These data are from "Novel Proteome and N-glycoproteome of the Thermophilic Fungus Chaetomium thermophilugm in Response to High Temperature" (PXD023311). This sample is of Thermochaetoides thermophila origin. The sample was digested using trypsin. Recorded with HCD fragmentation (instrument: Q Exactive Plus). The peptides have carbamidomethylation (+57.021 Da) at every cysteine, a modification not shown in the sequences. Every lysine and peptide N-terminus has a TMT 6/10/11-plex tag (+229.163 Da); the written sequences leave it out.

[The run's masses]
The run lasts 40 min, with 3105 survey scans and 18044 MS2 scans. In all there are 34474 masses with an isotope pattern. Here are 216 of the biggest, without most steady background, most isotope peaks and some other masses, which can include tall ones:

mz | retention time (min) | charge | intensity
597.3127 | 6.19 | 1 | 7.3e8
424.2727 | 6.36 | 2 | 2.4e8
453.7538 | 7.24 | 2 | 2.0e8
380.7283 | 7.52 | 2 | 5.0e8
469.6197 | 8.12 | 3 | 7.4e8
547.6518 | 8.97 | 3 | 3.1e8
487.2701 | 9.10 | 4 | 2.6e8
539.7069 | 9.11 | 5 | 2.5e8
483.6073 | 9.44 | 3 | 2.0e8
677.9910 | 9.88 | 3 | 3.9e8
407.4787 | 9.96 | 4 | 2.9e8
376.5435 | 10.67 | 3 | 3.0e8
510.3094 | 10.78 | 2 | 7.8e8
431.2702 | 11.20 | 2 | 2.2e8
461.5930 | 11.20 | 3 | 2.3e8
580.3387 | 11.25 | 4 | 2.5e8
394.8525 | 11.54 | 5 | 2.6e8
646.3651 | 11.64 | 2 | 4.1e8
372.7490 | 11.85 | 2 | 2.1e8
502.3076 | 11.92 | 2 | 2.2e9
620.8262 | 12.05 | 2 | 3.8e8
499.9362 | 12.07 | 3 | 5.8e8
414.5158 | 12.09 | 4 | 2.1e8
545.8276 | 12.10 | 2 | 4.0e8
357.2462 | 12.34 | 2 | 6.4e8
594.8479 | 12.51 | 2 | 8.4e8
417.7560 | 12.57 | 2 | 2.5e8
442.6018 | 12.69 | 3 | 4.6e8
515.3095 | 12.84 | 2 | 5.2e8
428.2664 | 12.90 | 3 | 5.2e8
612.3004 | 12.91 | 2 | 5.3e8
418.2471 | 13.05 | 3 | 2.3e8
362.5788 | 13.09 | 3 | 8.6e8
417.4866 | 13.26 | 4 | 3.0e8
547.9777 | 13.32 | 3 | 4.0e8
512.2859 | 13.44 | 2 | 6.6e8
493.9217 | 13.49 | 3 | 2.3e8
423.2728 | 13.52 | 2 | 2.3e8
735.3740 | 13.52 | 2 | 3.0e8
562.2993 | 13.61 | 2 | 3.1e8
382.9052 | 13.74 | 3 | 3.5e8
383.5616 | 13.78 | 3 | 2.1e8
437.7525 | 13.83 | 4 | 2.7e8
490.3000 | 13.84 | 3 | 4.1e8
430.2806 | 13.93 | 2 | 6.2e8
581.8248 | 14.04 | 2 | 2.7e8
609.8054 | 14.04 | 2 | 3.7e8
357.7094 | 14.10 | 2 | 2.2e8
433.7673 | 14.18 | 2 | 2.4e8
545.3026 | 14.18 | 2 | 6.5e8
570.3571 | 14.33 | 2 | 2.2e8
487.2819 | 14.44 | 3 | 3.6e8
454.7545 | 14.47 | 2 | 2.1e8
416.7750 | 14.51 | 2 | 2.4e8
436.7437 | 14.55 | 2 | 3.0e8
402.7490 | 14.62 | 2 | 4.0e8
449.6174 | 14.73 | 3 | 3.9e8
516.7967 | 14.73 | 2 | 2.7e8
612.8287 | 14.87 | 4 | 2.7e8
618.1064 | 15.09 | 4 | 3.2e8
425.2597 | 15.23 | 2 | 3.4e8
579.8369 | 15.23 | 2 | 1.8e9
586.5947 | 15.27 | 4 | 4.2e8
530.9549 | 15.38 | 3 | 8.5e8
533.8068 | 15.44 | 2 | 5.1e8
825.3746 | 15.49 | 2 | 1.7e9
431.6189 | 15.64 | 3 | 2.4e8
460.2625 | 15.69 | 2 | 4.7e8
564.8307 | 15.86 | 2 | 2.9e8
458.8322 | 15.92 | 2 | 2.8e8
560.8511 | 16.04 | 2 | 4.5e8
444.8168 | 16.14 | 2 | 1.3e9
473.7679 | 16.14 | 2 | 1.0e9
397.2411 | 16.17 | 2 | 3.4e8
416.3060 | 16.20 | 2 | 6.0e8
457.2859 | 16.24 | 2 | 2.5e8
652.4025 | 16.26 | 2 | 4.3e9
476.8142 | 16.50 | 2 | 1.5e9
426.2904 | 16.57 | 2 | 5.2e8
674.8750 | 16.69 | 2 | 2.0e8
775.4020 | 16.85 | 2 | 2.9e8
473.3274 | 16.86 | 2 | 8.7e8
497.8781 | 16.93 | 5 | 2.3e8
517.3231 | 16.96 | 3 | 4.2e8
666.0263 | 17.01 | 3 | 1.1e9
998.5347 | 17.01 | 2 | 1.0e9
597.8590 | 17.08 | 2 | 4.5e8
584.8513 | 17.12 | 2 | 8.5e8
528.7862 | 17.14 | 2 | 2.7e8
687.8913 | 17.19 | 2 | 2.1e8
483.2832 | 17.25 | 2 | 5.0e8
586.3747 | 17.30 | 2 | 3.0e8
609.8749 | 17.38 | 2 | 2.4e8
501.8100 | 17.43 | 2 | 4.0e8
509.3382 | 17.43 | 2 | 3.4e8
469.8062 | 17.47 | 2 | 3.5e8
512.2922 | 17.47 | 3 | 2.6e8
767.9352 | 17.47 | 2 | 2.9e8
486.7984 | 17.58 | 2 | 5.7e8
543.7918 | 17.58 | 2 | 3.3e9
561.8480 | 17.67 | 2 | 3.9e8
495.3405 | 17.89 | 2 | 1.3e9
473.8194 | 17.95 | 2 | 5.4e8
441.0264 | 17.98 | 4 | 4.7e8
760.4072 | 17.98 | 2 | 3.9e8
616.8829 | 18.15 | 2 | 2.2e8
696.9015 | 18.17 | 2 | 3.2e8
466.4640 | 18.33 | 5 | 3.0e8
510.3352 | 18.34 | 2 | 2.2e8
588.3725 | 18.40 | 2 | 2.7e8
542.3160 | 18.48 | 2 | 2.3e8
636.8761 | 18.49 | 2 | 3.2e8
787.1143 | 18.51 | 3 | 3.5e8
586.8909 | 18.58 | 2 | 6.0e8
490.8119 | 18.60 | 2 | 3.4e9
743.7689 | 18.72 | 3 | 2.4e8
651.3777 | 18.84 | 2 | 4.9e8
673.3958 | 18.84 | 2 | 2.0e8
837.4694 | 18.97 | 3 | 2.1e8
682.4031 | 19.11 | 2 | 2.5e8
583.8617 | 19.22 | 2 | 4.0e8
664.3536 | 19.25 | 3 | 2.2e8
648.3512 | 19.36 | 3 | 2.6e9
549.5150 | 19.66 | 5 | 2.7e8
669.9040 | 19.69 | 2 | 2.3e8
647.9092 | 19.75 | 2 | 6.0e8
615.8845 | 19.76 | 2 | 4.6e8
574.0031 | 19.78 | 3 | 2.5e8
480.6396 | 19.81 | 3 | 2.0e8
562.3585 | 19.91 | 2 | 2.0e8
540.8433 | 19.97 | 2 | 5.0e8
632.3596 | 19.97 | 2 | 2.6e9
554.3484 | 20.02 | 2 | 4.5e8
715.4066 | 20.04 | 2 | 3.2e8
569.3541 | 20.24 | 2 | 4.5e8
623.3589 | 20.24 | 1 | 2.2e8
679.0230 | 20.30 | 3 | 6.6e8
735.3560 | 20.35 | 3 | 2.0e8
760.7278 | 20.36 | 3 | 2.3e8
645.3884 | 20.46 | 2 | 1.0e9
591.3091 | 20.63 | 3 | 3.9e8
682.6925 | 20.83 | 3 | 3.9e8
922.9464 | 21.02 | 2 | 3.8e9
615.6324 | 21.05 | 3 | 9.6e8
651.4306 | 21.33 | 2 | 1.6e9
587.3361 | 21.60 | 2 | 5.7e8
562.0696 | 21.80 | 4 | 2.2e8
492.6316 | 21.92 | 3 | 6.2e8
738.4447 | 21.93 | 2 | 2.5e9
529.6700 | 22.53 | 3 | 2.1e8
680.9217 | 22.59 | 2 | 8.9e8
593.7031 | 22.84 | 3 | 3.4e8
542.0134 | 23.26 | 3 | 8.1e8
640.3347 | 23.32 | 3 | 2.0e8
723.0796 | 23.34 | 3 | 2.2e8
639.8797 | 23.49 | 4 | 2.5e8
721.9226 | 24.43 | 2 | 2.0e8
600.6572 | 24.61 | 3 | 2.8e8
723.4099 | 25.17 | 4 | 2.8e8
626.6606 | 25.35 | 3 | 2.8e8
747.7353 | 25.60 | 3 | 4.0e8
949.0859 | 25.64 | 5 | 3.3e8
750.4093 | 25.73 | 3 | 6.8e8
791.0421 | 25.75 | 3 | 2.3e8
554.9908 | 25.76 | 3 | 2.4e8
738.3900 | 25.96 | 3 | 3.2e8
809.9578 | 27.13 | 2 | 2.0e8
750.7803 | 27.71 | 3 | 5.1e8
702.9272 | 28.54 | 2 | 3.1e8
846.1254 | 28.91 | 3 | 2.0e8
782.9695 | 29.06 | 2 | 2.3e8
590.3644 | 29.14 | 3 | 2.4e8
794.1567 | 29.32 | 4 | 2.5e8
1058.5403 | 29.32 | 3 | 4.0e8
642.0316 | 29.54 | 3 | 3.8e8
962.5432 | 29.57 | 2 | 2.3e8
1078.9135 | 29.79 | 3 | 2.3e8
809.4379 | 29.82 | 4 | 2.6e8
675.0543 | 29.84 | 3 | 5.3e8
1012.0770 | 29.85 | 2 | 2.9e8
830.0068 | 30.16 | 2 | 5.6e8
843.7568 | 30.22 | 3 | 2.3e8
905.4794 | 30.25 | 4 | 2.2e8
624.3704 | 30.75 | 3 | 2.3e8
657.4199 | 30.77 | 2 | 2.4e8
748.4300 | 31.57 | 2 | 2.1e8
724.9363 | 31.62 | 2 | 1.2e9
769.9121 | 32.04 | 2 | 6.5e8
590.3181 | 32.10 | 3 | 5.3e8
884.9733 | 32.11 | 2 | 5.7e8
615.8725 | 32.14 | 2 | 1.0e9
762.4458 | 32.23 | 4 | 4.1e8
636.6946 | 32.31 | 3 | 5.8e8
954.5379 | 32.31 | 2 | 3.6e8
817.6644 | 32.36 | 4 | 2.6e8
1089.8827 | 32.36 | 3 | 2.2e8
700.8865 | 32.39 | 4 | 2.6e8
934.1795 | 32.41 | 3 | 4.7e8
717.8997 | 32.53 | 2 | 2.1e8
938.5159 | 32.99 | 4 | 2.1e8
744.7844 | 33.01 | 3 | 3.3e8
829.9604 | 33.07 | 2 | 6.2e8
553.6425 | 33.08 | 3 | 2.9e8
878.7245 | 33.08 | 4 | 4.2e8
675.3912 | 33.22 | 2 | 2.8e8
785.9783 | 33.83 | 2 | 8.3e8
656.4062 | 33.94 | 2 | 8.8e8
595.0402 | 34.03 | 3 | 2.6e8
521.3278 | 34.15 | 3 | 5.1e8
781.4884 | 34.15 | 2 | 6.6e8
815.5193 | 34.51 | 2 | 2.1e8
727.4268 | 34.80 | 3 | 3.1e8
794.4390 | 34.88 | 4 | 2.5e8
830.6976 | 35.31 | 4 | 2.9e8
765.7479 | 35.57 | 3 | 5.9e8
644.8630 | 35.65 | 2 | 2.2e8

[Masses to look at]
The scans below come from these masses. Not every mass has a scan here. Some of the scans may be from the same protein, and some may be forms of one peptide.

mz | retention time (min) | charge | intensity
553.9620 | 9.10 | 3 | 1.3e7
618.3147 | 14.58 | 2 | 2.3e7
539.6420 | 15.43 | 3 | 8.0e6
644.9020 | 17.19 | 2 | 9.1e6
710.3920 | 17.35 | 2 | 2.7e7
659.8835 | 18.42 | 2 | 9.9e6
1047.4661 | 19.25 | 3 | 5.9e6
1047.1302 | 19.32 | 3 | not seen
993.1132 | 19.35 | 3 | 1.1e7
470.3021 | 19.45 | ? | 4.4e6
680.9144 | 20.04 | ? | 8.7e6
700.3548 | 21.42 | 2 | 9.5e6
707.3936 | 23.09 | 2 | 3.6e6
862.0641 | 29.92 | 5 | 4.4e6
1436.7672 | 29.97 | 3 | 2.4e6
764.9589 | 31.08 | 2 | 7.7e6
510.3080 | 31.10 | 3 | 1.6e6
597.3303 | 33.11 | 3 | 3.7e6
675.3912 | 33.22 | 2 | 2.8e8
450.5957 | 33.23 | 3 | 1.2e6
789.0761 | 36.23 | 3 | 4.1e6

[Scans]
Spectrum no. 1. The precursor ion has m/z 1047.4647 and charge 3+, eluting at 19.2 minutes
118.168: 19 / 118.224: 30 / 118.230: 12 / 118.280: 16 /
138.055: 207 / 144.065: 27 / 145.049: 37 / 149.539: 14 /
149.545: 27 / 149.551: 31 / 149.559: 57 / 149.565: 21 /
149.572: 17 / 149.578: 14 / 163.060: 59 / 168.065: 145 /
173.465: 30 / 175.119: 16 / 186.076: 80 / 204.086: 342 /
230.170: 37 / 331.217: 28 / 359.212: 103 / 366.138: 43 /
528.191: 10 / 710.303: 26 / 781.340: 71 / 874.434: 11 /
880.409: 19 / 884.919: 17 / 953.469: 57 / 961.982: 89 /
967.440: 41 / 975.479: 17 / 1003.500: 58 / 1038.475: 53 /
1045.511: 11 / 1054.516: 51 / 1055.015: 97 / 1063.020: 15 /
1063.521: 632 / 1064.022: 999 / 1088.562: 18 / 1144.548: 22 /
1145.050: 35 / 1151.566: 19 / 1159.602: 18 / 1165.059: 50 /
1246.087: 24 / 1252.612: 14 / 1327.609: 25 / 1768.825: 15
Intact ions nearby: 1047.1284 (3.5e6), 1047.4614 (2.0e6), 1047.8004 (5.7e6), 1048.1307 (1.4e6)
Ion assignments: y1 +R = 175.119; y5 = 710.303; y6 +A = 781.340; y7 +V = 880.409; y8 +S = 967.440; y9 +A = 1038.475; y10 +L = 1151.566; y11 +T = 1252.612; b1 +E = 359.212; a1 = 331.217; HexNAc fragment oxonium = 138.055; HexNAc fragment oxonium = 144.065; HexNAc-2H2O oxonium = 168.065; HexNAc-H2O oxonium = 186.076; HexNAc oxonium = 204.086; HexHexNAc oxonium = 366.138; Hex2HexNAc oxonium = 528.191; Y0^2 = 961.982; Y1^2 = 1063.521; Y2^2 = 1165.059; Y3^2 = 1246.087; intact tag = 230.170; Y1^2 M+1 = 1064.022
Top candidate: EPN[Glycan:HexNAc2Hex5]TTLASVANCNFR at M+1 [0.90]
Source protein: WSC domain-containing protein (CTHT_0037010, G0S7P0, Chaetomium thermophilum)

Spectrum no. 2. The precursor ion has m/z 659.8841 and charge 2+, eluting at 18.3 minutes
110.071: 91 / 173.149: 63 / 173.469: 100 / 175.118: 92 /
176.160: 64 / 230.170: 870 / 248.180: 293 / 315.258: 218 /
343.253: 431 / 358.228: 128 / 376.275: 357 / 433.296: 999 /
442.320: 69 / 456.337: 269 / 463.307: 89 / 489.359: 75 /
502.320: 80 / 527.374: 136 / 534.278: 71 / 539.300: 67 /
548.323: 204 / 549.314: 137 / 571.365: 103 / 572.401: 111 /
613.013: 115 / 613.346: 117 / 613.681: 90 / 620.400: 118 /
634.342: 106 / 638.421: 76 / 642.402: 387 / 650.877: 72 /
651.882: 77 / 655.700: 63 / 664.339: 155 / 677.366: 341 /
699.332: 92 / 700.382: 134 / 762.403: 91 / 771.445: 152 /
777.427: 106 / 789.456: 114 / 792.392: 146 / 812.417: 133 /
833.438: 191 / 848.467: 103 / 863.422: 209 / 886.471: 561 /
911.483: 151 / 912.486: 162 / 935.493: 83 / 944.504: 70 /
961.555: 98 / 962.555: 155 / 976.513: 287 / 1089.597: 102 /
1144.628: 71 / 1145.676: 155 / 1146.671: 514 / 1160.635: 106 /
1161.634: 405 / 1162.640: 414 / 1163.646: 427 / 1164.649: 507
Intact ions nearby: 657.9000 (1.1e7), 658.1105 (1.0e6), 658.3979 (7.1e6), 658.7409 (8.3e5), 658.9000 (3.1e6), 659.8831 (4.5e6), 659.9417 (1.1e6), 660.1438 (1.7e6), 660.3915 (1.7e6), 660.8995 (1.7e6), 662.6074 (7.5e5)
Ion assignments: y1 +K = 376.275; y2 +G = 433.296; y3 +N[Deamidated] = 548.323; y4 +E = 677.366; y5 +D = 792.392; y6 +A = 863.422; y7 +L = 976.513; b1 +L = 343.253; b2 +L = 456.337; b3 +A = 527.374; b4 +D = 642.402; b5 +E = 771.445; b6 +N[Deamidated] = 886.471; a1 = 315.258; precursor-H2O^2 = 650.877; intact tag = 230.170
Top candidate: LLADEN[Deamidated]GK [0.99]
Source protein: Putative transport protein (CTHT_0049650, G0SBB7, Chaetomium thermophilum)

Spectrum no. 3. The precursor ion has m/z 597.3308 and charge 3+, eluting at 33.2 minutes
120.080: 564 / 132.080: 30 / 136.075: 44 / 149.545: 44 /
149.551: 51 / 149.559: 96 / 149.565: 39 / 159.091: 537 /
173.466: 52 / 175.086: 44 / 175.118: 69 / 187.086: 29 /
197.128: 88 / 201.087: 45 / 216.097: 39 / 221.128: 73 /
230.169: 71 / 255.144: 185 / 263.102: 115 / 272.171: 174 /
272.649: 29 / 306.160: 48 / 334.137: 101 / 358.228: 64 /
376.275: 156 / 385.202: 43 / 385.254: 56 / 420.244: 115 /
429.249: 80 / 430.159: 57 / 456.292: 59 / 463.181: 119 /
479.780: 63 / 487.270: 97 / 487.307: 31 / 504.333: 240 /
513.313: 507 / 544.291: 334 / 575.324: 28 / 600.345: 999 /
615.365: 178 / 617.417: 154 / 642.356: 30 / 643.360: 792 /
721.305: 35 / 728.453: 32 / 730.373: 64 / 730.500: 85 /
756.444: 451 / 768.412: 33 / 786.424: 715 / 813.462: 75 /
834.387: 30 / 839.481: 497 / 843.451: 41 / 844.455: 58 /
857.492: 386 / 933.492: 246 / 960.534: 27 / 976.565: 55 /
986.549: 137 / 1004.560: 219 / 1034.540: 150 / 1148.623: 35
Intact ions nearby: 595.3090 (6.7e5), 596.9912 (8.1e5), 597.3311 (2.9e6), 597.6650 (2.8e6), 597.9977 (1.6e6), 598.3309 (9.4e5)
Ion assignments: y1 +R = 175.118; y2 +P = 272.171; y3 +L = 385.254; y4 +A = 456.292; y5 +G = 513.313; y6 +S = 600.345; y7 +W = 786.424; y8 +F = 933.492; y9 +T = 1034.540; b1 +Q = 358.228; b2 +E = 487.270; b3 +G = 544.291; b4 +V = 643.360; b5 +L = 756.444; b6 +T = 857.492; b7 +F = 1004.560; y2-NH3 = 255.144; y7-H2O = 768.412; y7-NH3^2 = 385.202; b6-H2O = 839.481; b7-H2O = 986.549; a4 = 615.365; a5 = 728.453; a7 = 976.565; internal SGA = 216.097; F immonium = 120.080; W immonium = 159.091; intact tag = 230.169
Top candidate: QEGVLTFWSGALPR [0.99]
Source protein: Putative transport protein (CTHT_0049650, G0SBB7, Chaetomium thermophilum)

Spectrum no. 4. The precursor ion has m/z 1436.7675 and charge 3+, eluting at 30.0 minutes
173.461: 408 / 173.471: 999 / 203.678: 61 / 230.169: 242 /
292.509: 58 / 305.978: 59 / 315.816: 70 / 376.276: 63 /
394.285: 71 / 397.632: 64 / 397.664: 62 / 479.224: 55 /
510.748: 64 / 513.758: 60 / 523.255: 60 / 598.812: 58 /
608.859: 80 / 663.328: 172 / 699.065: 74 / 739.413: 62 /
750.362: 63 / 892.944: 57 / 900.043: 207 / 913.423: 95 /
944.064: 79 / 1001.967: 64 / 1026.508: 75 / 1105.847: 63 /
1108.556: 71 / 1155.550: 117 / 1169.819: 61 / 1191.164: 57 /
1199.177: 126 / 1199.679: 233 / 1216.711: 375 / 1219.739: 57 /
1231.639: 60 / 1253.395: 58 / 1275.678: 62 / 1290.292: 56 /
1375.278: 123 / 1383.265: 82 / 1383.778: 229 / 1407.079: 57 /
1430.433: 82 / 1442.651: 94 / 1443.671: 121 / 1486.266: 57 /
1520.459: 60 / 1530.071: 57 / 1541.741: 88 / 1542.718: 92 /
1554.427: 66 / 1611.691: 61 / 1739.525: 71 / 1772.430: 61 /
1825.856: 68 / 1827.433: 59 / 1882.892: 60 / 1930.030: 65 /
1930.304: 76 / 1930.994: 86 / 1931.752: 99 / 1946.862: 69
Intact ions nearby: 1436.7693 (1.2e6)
Ion assignments: y1 +K = 376.276; y4 +YAE = 739.413; y9 = 1216.711; y9^2 = 608.859; y12^2 +PQK = 900.043; y18^2 = 1199.177; b4 = 663.328; b5 +S = 750.362; b6 +Y = 913.423; b7 +I = 1026.508; b8 +E = 1155.550; b11 +SEA = 1442.651; b12 +V = 1541.741; y9-NH3 = 1199.679; precursor-NH3^3 = 1430.433; intact tag = 230.169
Top candidate: NGFDSYIESEAVPSALPTAQNSPQKPPLGLYAEK at M+2 [0.85] or anything else [0.15]
Source protein: homogentisate 1,2-dioxygenase (CTHT_0044520, G0S946, Chaetomium thermophilum)

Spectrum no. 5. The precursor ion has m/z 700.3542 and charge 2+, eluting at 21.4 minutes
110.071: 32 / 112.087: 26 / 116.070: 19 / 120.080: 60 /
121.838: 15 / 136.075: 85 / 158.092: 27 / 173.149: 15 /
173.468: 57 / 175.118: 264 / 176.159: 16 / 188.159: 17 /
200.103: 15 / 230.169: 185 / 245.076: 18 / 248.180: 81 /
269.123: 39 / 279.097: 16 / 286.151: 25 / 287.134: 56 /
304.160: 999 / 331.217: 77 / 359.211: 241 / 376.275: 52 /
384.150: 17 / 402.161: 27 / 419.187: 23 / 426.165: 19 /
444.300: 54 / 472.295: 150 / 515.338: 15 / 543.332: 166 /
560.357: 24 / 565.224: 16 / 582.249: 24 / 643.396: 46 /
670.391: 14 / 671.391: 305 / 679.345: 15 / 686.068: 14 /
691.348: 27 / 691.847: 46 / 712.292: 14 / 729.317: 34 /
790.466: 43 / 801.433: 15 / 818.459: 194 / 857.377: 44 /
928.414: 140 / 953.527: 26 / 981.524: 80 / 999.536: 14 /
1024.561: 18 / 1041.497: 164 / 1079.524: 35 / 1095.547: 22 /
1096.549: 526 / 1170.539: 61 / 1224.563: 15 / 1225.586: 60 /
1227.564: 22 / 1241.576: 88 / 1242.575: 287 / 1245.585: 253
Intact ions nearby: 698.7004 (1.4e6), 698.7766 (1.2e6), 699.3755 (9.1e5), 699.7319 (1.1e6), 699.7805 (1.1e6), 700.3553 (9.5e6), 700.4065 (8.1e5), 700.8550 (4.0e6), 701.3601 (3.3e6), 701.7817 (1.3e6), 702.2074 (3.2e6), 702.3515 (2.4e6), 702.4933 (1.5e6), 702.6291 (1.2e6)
Ion assignments: y1 +R = 175.118; y2 +E = 304.160; y3 +D = 419.187; y4 +Y = 582.249; y5 +F = 729.317; y6 +Q = 857.377; y7 +A = 928.414; y8 +I = 1041.497; b1 +E = 359.211; b2 +I = 472.295; b3 +A = 543.332; b4 +Q = 671.391; b5 +F = 818.459; b6 +Y = 981.524; b7 +D = 1096.549; b8 +E = 1225.586; y1-NH3 = 158.092; y2-H2O = 286.151; y2-NH3 = 287.134; y3-NH3 = 402.161; y4-NH3 = 565.224; y5-NH3 = 712.292; b5-NH3 = 801.433; b7-NH3 = 1079.524; a1 = 331.217; a2 = 444.300; a3 = 515.338; a4 = 643.396; a5 = 790.466; a6 = 953.527; precursor-H2O^2 = 691.348; precursor-NH3^2 = 691.847; internal AQ = 200.103; internal DE = 245.076; internal YD = 279.097; internal FYD = 426.165; R-NH3 immonium = 112.087; F immonium = 120.080; Y immonium = 136.075; intact tag = 230.169
Top candidate: EIAQFYDER [0.99]
Source protein: Putative dynein intermediate chain protein (CTHT_0056990, G0SCF1, Chaetomium thermophilum)

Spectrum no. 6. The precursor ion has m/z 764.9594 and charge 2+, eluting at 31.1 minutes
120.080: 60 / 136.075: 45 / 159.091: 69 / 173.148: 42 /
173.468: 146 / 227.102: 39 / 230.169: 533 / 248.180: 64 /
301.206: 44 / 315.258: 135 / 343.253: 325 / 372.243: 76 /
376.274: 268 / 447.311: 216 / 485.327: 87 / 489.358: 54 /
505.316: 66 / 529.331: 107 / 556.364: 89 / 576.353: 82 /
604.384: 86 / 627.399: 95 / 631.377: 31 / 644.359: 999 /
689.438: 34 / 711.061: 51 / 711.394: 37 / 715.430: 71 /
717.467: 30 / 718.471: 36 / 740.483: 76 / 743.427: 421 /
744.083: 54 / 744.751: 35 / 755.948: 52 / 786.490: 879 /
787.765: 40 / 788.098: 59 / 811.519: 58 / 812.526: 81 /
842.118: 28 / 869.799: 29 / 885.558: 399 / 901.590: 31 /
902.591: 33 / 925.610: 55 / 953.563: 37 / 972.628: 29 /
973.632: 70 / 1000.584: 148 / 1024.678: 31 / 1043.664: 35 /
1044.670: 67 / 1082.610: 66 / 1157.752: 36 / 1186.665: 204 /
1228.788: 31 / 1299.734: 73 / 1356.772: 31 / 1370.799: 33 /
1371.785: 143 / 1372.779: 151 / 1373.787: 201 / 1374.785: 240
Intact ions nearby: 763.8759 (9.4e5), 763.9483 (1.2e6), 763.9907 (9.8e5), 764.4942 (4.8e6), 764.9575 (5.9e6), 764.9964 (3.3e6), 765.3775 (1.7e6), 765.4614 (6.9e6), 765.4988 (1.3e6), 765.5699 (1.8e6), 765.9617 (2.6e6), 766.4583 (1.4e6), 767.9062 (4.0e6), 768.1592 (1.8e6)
Ion assignments: y1 +K = 376.274; y2 +A = 447.311; y3 +E = 576.353; y4 +L = 689.438; y5 +P = 786.490; y6 +V = 885.558; y7 +D = 1000.584; y8 +W = 1186.665; b1 +L = 343.253; b2 +W = 529.331; b3 +D = 644.359; b4 +V = 743.427; b6 +PL = 953.563; b7 +E = 1082.610; a1 = 315.258; a4 = 715.430; precursor-H2O^2 = 755.948; W immonium = 159.091; intact tag = 230.169
Top candidate: LWDVPLEAK [0.99]
Source protein: Nucleoporin NUP37 (NUP37, G0S2X1, Chaetomium thermophilum)

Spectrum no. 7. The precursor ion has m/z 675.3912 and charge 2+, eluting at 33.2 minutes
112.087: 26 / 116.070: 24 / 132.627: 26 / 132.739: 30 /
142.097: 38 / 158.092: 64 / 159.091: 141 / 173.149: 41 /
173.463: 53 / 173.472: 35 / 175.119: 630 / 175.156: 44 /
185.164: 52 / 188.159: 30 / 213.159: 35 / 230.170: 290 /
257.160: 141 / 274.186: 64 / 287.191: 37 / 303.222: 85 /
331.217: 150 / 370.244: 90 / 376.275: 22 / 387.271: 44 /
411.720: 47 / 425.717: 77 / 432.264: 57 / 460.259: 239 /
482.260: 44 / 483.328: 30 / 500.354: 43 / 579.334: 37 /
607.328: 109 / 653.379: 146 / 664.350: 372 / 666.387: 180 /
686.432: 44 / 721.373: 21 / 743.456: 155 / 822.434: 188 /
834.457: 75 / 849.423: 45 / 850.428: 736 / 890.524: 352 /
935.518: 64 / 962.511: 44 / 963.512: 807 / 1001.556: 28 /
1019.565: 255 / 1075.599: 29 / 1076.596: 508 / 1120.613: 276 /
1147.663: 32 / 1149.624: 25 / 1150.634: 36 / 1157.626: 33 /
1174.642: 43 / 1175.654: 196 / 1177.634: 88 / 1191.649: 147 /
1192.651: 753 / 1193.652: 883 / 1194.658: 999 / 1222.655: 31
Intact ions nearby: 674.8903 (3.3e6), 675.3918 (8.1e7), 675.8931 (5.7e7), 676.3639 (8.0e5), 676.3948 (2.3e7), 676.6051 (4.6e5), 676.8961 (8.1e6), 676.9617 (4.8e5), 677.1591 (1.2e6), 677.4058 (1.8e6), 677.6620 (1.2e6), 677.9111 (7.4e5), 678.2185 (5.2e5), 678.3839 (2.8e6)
Ion assignments: y1 +R = 175.119; y2 +V = 274.186; y3 +L = 387.271; y4 +L = 500.354; y5 +W = 686.432; y6 +G = 743.456; y7 +F = 890.524; y8 +E = 1019.565; b1 +T = 331.217; b2 +E = 460.259; b3 +F = 607.328; b4 +G = 664.350; b5 +W = 850.428; b6 +L = 963.512; b7 +L = 1076.596; b8 +V = 1175.654; y1-NH3 = 158.092; y2-NH3 = 257.160; y3-NH3 = 370.244; y4-NH3 = 483.328; y8-H2O = 1001.556; a1 = 303.222; a2 = 432.264; a3 = 579.334; a5 = 822.434; a6 = 935.518; a8 = 1147.663; precursor-H2O^2 = 666.387; internal LV-CO = 185.164; internal LV = 213.159; R-NH3 immonium = 112.087; W immonium = 159.091; intact tag = 230.170
Top candidate: TEFGWLLVR [0.99]
Source protein: homogentisate 1,2-dioxygenase (CTHT_0044520, G0S946, Chaetomium thermophilum)

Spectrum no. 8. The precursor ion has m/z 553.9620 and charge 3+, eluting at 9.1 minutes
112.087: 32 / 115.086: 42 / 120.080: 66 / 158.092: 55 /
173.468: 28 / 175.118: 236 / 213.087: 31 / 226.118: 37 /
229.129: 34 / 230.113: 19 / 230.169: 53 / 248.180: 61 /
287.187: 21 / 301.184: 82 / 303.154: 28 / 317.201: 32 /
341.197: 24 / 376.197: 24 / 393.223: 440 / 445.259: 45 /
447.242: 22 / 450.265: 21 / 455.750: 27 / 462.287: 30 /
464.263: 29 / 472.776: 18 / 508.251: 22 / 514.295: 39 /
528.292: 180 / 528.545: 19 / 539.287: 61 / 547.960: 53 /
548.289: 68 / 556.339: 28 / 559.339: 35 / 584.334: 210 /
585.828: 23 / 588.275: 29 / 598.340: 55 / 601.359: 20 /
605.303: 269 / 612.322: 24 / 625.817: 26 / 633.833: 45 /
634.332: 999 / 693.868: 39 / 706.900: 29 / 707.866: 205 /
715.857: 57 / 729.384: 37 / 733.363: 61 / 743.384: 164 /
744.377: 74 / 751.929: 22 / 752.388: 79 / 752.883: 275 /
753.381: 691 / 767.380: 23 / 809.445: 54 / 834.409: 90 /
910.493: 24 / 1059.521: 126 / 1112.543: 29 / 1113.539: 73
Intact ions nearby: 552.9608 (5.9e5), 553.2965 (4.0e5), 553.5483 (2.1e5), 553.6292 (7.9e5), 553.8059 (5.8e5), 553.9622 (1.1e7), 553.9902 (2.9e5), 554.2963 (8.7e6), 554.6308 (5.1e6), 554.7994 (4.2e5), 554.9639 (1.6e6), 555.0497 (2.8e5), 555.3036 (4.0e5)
Ion assignments: y1 +R = 175.118; y3 +FA = 393.223; y4 +D = 508.251; y5 +P = 605.303; y5^2 = 303.154; y6 +Q = 733.363; y7 +T = 834.409; y9 +PQ = 1059.521; b1 +S = 317.201; b2 +Q = 445.259; b3 +R = 601.359; b3^2 = 301.184; b6^2 +PQT = 464.263; b7^2 +Q = 528.292; b9^2 +PD = 634.332; b10^2 +F = 707.866; b11^2 +A = 743.384; y1-NH3 = 158.092; y2-NH3 = 229.129; y3-NH3 = 376.197; y5-NH3 = 588.275; b3-NH3 = 584.334; b4-NH3^2 = 341.197; b5-NH3 = 809.445; b6-NH3 = 910.493; b6-NH3^2 = 455.750; b9-NH3^2 = 625.817; precursor-H2O^3 = 547.960; precursor-NH3^3 = 548.289; internal PD = 213.087; internal PQ = 226.118; internal QT = 230.113; R-NH3 immonium = 112.087; F immonium = 120.080; intact tag = 230.169
Top candidate: SQRPQTQPDFAR [0.99]
Source protein: Uncharacterized protein (CTHT_0074730, G0SI71, Chaetomium thermophilum)

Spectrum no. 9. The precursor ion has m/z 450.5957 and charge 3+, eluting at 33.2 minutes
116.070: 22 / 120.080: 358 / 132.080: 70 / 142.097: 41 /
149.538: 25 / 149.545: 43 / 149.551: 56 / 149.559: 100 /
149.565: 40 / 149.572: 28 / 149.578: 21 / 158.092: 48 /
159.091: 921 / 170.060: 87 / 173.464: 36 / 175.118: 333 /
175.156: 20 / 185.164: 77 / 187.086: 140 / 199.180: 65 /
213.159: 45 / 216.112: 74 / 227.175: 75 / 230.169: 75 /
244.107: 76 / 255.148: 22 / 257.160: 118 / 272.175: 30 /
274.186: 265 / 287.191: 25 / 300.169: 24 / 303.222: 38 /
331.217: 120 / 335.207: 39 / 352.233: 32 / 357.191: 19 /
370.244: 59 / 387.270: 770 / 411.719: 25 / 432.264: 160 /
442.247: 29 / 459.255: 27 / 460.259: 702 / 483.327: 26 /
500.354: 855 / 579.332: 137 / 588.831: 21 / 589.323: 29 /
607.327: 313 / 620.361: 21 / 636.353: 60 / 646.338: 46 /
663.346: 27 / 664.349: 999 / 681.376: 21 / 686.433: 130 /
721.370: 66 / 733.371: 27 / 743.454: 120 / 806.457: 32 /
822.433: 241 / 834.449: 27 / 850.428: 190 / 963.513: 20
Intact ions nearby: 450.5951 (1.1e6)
Same neutral mass as scan 7, at another charge and at about the same time. Shared peaks include that scan's b5, b6, y1, y2, y3, y4, y5 and y6.
Ion assignments: y1 +R = 175.118; y2 +V = 274.186; y3 +L = 387.270; y4 +L = 500.354; y5 +W = 686.433; y6 +G = 743.454; b1 +T = 331.217; b2 +E = 460.259; b3 +F = 607.327; b4 +G = 664.349; b5 +W = 850.428; b6 +L = 963.513; y1-NH3 = 158.092; y2-NH3 = 257.160; y3-NH3 = 370.244; y4-NH3 = 483.327; y5-NH3^2 = 335.207; b2-H2O = 442.247; b4-H2O = 646.338; a1 = 303.222; a2 = 432.264; a3 = 579.332; a4 = 636.353; a5 = 822.433; internal LV-CO = 185.164; internal LL-CO = 199.180; internal LV = 213.159; internal GW-CO = 216.112; internal LL = 227.175; internal GW = 244.107; internal WL-CO = 272.175; internal WL = 300.169; internal GWL = 357.191; F immonium = 120.080; W immonium = 159.091; intact tag = 230.169
Top candidate: TEFGWLLVR [0.99]
Source protein: homogentisate 1,2-dioxygenase (CTHT_0044520, G0S946, Chaetomium thermophilum)

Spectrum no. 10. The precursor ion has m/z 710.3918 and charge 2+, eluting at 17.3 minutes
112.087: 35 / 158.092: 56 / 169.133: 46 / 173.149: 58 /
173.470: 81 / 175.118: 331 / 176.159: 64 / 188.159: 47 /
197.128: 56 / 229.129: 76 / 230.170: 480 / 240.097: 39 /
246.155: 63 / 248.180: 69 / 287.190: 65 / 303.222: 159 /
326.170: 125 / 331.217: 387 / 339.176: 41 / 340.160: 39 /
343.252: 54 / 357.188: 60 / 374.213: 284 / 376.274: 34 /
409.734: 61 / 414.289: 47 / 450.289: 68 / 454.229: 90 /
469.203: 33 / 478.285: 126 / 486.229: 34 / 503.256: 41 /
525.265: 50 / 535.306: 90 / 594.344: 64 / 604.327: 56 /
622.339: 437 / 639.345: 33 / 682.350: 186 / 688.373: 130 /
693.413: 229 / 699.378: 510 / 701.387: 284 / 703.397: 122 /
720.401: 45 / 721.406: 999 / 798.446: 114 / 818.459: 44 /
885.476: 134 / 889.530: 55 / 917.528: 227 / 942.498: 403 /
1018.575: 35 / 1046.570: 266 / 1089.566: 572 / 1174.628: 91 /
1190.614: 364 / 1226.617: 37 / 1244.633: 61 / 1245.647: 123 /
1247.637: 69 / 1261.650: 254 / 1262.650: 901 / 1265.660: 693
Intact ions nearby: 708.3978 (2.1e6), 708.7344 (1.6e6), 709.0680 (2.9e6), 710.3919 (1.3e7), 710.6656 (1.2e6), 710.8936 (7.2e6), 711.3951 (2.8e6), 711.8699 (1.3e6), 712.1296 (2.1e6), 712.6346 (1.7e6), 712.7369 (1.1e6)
Ion assignments: y1 +R = 175.118; y2 +A = 246.155; y3 +Q = 374.213; y4 +E = 503.256; y6 +PV = 699.378; y7 +V = 798.446; y8 +S = 885.476; y9 +G = 942.498; y10 +F = 1089.566; b1 +T = 331.217; b2 +F = 478.285; b3 +G = 535.306; b4 +S = 622.339; b5 +V = 721.406; b6 +P = 818.459; b7 +V = 917.528; b8 +E = 1046.570; b9 +Q = 1174.628; y1-NH3 = 158.092; y2-NH3 = 229.129; y3-NH3 = 357.188; y4-NH3 = 486.229; y6-NH3 = 682.350; b4-H2O = 604.327; b5-H2O = 703.397; a1 = 303.222; a2 = 450.289; a4 = 594.344; a5 = 693.413; a7 = 889.530; a8 = 1018.575; precursor-H2O^2 = 701.387; internal VP-CO = 169.133; internal VP = 197.128; internal PVE = 326.170; internal PVEQ = 454.229; internal PVEQA = 525.265; R-NH3 immonium = 112.087; intact tag = 230.170
Top candidate: TFGSVPVEQAR [0.99]
Source protein: tRNA ligase (CTHT_0034810, G0S6G2, Chaetomium thermophilum)

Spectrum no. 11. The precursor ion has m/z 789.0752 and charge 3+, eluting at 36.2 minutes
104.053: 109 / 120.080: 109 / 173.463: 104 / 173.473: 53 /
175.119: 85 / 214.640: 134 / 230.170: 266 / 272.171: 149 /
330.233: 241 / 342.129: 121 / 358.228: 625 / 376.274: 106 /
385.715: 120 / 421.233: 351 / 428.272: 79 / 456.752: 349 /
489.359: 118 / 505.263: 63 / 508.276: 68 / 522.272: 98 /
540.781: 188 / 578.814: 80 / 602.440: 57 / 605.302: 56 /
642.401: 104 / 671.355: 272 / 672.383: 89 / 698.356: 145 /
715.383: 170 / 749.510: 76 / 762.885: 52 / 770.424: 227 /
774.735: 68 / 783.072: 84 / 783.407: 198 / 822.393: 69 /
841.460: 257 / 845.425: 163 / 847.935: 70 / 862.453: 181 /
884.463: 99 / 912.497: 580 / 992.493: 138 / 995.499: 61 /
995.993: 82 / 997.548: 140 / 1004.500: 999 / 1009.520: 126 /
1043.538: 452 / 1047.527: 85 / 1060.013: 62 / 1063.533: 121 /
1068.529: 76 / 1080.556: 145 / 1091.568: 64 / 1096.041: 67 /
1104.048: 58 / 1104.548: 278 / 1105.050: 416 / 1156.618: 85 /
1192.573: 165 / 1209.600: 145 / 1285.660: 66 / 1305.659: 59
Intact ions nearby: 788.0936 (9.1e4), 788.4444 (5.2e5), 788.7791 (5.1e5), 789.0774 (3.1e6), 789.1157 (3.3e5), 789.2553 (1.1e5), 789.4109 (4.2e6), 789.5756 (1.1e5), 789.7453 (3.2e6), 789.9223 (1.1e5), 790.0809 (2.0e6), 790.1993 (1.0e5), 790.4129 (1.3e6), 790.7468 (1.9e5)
Ion assignments: y1 +R = 175.119; y2 +P = 272.171; y3 +R = 428.272; y3^2 = 214.640; y6 +GTE = 715.383; y7 +F = 862.453; y8 +F = 1009.520; y8^2 = 505.263; y9 +A = 1080.556; y9^2 = 540.781; y10 +E = 1209.600; y10^2 = 605.302; y13^2 +AMI = 762.885; y15^2 +VA = 847.935; y18^2 +PSE = 1004.500; b1 +Q = 358.228; b4 +PSE = 671.355; b5 +V = 770.424; b6 +A = 841.460; b7 +A = 912.497; b8 +M = 1043.538; b9 +I = 1156.618; b10 +E = 1285.660; b17^2 = 1047.527; y6-NH3 = 698.356; y7-NH3 = 845.425; y8-NH3 = 992.493; y9-NH3 = 1063.533; y10-NH3 = 1192.573; y11-NH3 = 1305.659; y18-H2O^2 = 995.499; y18-NH3^2 = 995.993; a1 = 330.233; precursor-H2O^3 = 783.072; precursor-NH3^3 = 783.407; M immonium = 104.053; F immonium = 120.080; intact tag = 230.170
Top candidate: QPSEVAAMIEAFFGTERPR [0.99]
Source protein: Putative ADP-ribosylation factor (CTHT_0022370, G0S432, Chaetomium thermophilum)
Likely also present: SNGLAPDIPEDLYFLIK (3+, m/z 788.45): y1 = 376.274; y2 = 489.359; y3 = 602.440; b5 = 672.383; y4 = 749.510; b7 = 884.463; b8 = 997.548

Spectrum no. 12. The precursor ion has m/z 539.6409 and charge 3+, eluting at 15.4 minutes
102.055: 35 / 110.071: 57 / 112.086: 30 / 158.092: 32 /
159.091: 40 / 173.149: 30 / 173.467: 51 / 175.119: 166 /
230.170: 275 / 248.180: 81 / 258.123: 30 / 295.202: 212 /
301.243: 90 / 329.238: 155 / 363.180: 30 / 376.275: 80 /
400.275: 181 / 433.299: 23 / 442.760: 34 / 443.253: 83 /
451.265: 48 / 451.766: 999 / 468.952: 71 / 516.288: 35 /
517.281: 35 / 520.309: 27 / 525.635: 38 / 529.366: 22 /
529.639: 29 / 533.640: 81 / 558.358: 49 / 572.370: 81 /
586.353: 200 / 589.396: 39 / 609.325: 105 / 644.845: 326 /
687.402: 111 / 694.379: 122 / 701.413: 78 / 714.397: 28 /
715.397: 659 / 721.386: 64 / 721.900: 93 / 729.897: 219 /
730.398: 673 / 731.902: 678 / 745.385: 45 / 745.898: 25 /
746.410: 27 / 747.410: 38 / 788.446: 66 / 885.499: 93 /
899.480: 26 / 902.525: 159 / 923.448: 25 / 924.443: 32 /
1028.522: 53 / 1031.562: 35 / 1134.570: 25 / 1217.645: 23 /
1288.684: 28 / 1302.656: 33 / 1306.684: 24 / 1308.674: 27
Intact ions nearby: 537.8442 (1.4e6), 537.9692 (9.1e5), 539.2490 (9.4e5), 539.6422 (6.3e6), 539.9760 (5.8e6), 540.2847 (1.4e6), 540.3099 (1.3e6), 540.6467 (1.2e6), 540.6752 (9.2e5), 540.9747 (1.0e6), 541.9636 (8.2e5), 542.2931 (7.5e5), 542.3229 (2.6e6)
Ion assignments: y1 +R = 175.119; y3 +GK = 589.396; y3^2 = 295.202; y6 +PSE = 902.525; y6^2 = 451.766; y7 +E = 1031.562; y7^2 = 516.288; y8 +W = 1217.645; y8^2 = 609.325; y9 +A = 1288.684; y9^2 = 644.845; b1 +V = 329.238; b2 +A = 400.275; b3 +W = 586.353; b4 +E = 715.397; b6 +PS = 899.480; b7 +E = 1028.522; b9^2 +GK = 721.900; y1-NH3 = 158.092; y3-NH3 = 572.370; y4-NH3 = 701.413; y5-NH3 = 788.446; y6-NH3 = 885.499; y6-H2O^2 = 442.760; y6-NH3^2 = 443.253; a1 = 301.243; a3 = 558.358; a4 = 687.402; precursor-H2O^3 = 533.640; internal AW = 258.123; E immonium = 102.055; R-NH3 immonium = 112.086; W immonium = 159.091; intact tag = 230.170
Top candidate: VAWEPSEGKR [0.99]
Source protein: Putative dynein intermediate chain protein (CTHT_0056990, G0SCF1, Chaetomium thermophilum)

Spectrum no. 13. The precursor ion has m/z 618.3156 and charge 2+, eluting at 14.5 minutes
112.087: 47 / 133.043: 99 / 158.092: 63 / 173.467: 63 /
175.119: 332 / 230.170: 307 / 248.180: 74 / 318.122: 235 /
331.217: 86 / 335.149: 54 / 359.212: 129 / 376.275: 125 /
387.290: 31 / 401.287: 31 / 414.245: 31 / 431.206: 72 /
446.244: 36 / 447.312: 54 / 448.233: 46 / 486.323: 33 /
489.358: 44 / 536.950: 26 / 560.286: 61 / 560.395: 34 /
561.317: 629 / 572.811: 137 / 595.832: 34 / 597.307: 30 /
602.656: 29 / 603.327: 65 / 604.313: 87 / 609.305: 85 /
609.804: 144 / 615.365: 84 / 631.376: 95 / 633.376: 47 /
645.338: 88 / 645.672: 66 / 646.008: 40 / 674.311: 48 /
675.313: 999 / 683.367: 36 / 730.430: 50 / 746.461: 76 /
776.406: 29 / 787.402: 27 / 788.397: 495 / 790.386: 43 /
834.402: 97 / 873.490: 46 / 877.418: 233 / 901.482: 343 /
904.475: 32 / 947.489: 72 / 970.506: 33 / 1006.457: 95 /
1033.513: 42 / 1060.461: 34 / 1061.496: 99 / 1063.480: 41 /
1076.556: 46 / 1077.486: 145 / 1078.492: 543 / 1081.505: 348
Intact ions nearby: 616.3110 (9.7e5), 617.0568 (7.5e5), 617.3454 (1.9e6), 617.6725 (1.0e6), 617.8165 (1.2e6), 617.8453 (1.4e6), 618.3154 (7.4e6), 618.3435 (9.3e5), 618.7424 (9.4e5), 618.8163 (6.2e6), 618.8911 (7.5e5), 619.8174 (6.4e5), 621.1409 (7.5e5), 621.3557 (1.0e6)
Ion assignments: y1 +R = 175.119; y2 +C = 335.149; y3 +L = 448.233; y4 +L = 561.317; y6 +ND = 790.386; y7 +S = 877.418; b1 +E = 359.212; b2 +S = 446.244; b3 +N = 560.286; b4 +D = 675.313; b5 +L = 788.397; b6 +L = 901.482; y1-NH3 = 158.092; y2-NH3 = 318.122; y3-NH3 = 431.206; a1 = 331.217; a6 = 873.490; precursor-H2O^2 = 609.305; precursor-NH3^2 = 609.804; R-NH3 immonium = 112.087; C(cam) immonium = 133.043; intact tag = 230.170
Top candidate: ESNDLLCR [0.99]
Source protein: tRNA ligase (CTHT_0034810, G0S6G2, Chaetomium thermophilum)

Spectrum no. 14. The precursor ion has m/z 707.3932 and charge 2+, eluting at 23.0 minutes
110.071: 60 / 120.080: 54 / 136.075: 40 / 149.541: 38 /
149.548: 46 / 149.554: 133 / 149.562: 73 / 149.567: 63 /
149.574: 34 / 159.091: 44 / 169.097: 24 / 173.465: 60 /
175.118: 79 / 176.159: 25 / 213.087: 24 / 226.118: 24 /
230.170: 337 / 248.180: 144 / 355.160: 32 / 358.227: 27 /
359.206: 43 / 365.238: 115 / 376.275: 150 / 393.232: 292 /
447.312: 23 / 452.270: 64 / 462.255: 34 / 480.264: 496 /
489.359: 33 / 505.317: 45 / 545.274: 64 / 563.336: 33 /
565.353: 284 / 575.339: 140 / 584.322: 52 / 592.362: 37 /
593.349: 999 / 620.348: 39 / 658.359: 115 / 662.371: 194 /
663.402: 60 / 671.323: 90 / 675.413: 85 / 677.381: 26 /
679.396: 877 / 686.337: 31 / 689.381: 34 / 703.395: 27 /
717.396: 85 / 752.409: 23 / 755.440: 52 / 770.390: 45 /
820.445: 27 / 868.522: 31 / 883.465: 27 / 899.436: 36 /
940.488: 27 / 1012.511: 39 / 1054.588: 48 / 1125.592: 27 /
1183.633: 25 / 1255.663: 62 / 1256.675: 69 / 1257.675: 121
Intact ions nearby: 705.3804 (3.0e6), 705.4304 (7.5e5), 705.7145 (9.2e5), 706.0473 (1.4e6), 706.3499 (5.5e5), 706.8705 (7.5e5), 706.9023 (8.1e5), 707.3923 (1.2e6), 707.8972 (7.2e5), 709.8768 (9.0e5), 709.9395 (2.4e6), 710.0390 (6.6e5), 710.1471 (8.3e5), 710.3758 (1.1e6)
Ion assignments: y1 +R = 175.118; y6 = 755.440; y7 +I = 868.522; y9 +GE = 1054.588; b3 +EGE = 545.274; b4 +I = 658.359; b6 +PQ = 883.465; b7 +E = 1012.511; b8 +L = 1125.592; intact tag = 230.170
Top candidate: EGEIPQELLR at M+1 [0.75] or anything else [0.25]
Source protein: DNA replication licensing factor MCM2 (CTHT_0063200, G0SEB9, Chaetomium thermophilum), if the peptide is right

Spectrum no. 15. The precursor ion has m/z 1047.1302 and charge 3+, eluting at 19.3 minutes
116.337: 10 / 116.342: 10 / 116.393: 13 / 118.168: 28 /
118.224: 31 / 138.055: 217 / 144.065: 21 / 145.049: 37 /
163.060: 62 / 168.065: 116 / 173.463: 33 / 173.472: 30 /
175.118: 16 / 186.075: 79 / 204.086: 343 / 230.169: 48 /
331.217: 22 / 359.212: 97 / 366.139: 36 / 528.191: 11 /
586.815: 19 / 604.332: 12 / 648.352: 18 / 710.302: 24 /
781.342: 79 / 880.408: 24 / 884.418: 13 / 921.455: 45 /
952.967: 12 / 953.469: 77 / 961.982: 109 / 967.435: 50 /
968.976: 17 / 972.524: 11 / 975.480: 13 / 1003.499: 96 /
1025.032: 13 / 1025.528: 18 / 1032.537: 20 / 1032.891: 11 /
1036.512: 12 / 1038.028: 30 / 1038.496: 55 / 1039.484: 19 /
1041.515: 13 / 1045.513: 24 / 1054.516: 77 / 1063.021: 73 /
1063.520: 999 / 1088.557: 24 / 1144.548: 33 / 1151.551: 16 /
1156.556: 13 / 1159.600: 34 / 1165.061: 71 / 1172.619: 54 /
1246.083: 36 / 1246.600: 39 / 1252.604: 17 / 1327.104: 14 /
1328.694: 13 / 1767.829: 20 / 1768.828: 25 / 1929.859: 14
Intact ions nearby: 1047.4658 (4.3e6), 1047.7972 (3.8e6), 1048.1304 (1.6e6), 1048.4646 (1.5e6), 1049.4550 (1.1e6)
Ion assignments: y1 +R = 175.118; y5 = 710.302; y6 +A = 781.342; y7 +V = 880.408; y8 +S = 967.435; y10 +LA = 1151.551; y11 +T = 1252.604; b1 +E = 359.212; a1 = 331.217; HexNAc fragment oxonium = 138.055; HexNAc fragment oxonium = 144.065; HexNAc-2H2O oxonium = 168.065; HexNAc-H2O oxonium = 186.075; HexNAc oxonium = 204.086; HexHexNAc oxonium = 366.139; Hex2HexNAc oxonium = 528.191; Y0^2 = 961.982; Y1^2 = 1063.520; Y2^2 = 1165.061; Y3^2 = 1246.083; Y4^2 = 1327.104; intact tag = 230.169
Top candidate: EPN[Glycan:HexNAc2Hex5]TTLASVANCNFR [0.90]
Source protein: WSC domain-containing protein (CTHT_0037010, G0S7P0, Chaetomium thermophilum)

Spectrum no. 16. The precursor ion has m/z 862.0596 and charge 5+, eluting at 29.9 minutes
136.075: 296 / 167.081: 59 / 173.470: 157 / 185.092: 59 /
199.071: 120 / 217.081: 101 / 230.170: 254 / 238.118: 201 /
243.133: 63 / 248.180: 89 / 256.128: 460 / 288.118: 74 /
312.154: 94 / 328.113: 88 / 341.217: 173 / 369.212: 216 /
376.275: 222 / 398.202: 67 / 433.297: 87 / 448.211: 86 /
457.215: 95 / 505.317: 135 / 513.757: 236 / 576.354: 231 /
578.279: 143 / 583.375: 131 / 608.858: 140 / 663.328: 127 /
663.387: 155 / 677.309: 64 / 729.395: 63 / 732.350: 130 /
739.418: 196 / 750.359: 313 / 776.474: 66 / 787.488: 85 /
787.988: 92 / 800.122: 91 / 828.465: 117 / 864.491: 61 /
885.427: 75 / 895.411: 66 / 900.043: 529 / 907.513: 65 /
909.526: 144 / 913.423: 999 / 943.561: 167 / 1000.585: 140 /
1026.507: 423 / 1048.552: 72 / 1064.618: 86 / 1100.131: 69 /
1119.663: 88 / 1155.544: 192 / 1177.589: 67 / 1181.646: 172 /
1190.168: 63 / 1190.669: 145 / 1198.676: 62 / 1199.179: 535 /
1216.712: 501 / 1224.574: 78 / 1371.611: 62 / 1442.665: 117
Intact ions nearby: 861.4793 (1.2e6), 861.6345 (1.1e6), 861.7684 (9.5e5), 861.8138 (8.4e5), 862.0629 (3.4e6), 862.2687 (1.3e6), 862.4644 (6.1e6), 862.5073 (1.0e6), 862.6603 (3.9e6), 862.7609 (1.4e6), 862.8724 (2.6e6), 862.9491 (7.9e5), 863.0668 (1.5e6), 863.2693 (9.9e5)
Ion assignments: y1 +K = 376.275; y2 +E = 505.317; y3 +A = 576.354; y4 +Y = 739.418; y6 +GL = 909.526; y8 +PL = 1119.663; y9 +P = 1216.712; y9^2 = 608.858; y10^2 +K = 787.488; y12^2 +PQ = 900.043; y13^2 +S = 943.561; y14^2 +N = 1000.585; y15^2 +Q = 1064.618; y16^2 +A = 1100.131; y18^2 +PT = 1199.179; b4 = 663.328; b5 +S = 750.359; b6 +Y = 913.423; b7 +I = 1026.507; b8 +E = 1155.544; b10 +SE = 1371.611; b11 +A = 1442.665; y18-H2O^2 = 1190.168; y18-NH3^2 = 1190.669; b5-H2O = 732.350; b6-H2O = 895.411; b9-H2O = 1224.574; a6 = 885.427; internal PS-H2O = 167.081; internal PS = 185.092; internal ES-H2O = 199.071; internal ES = 217.081; internal PSA-H2O = 238.118; internal IE = 243.133; internal PSA = 256.128; internal SEA = 288.118; internal PSAL = 369.212; internal PTAQ = 398.202; internal PQK = 583.375; Y immonium = 136.075; intact tag = 230.170; y10^2 M+1 = 787.988
Top candidate: NGFDSYIESEAVPSALPTAQNSPQKPPLGLYAEK [0.99]
Source protein: homogentisate 1,2-dioxygenase (CTHT_0044520, G0S946, Chaetomium thermophilum)

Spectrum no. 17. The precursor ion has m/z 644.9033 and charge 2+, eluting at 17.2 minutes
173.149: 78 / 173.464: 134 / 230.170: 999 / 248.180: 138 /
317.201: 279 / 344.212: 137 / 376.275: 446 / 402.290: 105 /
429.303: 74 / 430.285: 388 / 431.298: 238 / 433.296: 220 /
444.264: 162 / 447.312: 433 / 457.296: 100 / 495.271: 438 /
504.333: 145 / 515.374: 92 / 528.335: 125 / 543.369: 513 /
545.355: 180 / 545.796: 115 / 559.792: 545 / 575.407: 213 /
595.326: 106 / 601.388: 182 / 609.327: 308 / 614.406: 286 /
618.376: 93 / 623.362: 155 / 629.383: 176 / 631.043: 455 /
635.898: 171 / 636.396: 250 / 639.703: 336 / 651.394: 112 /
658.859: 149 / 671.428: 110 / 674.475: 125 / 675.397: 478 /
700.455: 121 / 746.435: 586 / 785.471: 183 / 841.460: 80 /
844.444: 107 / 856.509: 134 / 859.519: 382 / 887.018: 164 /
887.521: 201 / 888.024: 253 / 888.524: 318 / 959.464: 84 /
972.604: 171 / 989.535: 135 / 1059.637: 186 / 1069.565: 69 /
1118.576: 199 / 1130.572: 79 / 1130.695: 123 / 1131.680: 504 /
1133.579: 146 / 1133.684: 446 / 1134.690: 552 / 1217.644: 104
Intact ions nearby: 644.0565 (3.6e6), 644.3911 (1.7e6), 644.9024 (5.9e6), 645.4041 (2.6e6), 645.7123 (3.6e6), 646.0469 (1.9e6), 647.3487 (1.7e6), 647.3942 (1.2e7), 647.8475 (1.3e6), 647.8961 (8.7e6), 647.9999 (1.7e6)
Ion assignments: y1 +K = 376.275; y2 +G = 433.296; y3 +A = 504.333; y4 +N = 618.376; y5 +G = 675.397; y6 +A = 746.435; y7 +L = 859.519; y8 +L = 972.604; b1 +S = 317.201; b2 +L = 430.285; b3 +L = 543.369; b4 +A = 614.406; b5 +G = 671.428; b6 +N = 785.471; b7 +A = 856.509; a2 = 402.290; a3 = 515.374; precursor-H2O^2 = 635.898; intact tag = 230.170; precursor-H2O^2 M+1 = 636.396
Top candidate: SLLAGNAGK [0.99]
Source protein: Nucleoporin NUP37 (NUP37, G0S2X1, Chaetomium thermophilum)

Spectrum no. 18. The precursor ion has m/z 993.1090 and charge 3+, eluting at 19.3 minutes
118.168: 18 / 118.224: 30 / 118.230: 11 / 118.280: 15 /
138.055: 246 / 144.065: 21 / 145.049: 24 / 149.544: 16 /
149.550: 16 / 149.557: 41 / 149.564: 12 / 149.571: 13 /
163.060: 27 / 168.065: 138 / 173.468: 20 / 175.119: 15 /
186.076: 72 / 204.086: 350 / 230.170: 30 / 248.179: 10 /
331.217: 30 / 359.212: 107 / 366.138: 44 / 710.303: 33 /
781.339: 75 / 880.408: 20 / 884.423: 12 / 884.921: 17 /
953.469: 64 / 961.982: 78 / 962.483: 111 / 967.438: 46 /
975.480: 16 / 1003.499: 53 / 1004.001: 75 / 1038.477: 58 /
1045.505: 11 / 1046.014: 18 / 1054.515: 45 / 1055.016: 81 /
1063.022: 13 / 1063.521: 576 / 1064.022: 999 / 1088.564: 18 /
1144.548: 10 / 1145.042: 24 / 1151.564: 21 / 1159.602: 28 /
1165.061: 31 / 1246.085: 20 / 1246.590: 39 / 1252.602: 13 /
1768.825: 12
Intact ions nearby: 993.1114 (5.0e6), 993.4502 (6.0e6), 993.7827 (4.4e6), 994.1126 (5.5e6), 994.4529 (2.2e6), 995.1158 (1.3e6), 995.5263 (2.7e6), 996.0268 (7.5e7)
Ion assignments: y1 +R = 175.119; y5 = 710.303; y6 +A = 781.339; y7 +V = 880.408; y8 +S = 967.438; y9 +A = 1038.477; y10 +L = 1151.564; y11 +T = 1252.602; b1 +E = 359.212; a1 = 331.217; HexNAc fragment oxonium = 138.055; HexNAc fragment oxonium = 144.065; HexNAc-2H2O oxonium = 168.065; HexNAc-H2O oxonium = 186.076; HexNAc oxonium = 204.086; HexHexNAc oxonium = 366.138; Y0^2 = 961.982; Y1^2 = 1063.521; Y2^2 = 1165.061; Y3^2 = 1246.085; intact tag = 230.170; Y0^2 M+1 = 962.483; Y1^2 M+1 = 1064.022; Y3^2 M+1 = 1246.590
Top candidate: EPN[Glycan:HexNAc2Hex4]TTLASVANCNFR [0.90]
Source protein: WSC domain-containing protein (CTHT_0037010, G0S7P0, Chaetomium thermophilum)

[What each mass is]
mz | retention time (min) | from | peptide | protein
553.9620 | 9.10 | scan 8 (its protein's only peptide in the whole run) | SQRPQTQPDFAR | Uncharacterized protein (G0SI71) (rests on one peptide)
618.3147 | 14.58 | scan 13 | ESNDLLCR | tRNA ligase (G0S6G2)
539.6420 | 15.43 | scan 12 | VAWEPSEGKR | Putative dynein intermediate chain protein (G0SCF1)
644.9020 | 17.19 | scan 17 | SLLAGNAGK | NUP37
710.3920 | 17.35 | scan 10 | TFGSVPVEQAR | tRNA ligase (G0S6G2)
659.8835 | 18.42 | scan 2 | LLADEN[Deamidated]GK | Putative transport protein (G0SBB7)
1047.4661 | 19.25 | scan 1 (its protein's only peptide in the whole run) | EPN[Glycan:HexNAc2Hex5]TTLASVANCNFR at M+1 | WSC domain-containing protein (G0S7P0) (rests on one peptide)
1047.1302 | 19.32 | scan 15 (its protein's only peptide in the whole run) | EPN[Glycan:HexNAc2Hex5]TTLASVANCNFR | WSC domain-containing protein (G0S7P0) (rests on one peptide)
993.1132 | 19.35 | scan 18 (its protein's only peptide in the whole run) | EPN[Glycan:HexNAc2Hex4]TTLASVANCNFR | WSC domain-containing protein (G0S7P0) (rests on one peptide)
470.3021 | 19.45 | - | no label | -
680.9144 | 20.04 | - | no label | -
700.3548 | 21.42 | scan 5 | EIAQFYDER | Putative dynein intermediate chain protein (G0SCF1)
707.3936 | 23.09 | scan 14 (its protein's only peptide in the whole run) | EGEIPQELLR at M+1 (uncertain) | DNA replication licensing factor MCM2 (G0SEB9), if the peptide is right (rests on one peptide)
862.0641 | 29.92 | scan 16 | NGFDSYIESEAVPSALPTAQNSPQKPPLGLYAEK | homogentisate 1,2-dioxygenase (G0S946)
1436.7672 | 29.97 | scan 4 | NGFDSYIESEAVPSALPTAQNSPQKPPLGLYAEK at M+2 | homogentisate 1,2-dioxygenase (G0S946)
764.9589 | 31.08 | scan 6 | LWDVPLEAK | NUP37
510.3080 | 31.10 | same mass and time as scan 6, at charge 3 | LWDVPLEAK | NUP37
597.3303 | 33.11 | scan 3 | QEGVLTFWSGALPR | Putative transport protein (G0SBB7)
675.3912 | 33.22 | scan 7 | TEFGWLLVR | homogentisate 1,2-dioxygenase (G0S946)
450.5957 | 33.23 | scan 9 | TEFGWLLVR | homogentisate 1,2-dioxygenase (G0S946)
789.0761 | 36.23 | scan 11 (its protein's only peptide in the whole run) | QPSEVAAMIEAFFGTERPR | Putative ADP-ribosylation factor (G0S432) (rests on one peptide)

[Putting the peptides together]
- Scans 2 and 3: 2 peptides of Putative transport protein (CTHT_0049650, G0SBB7, Chaetomium thermophilum). These scans cover residues 93-100 and 253-266 of its 298 residues.
- Scans 4, 7, 9 and 16: 2 peptides of homogentisate 1,2-dioxygenase (CTHT_0044520, G0S946, Chaetomium thermophilum). These scans cover residues 16-49 and 178-186 of its 471 residues.
- Scans 5 and 12: 2 peptides of Putative dynein intermediate chain protein (CTHT_0056990, G0SCF1, Chaetomium thermophilum). These scans cover residues 280-288 and 647-656 of its 707 residues.
- Scans 6 and 17: 2 peptides of Nucleoporin NUP37 (NUP37, G0S2X1, Chaetomium thermophilum). These scans cover residues 188-196 and 260-268 of its 751 residues.
- Scans 10 and 13: 2 peptides of tRNA ligase (CTHT_0034810, G0S6G2, Chaetomium thermophilum). These scans cover residues 676-686 and 806-813 of its 846 residues.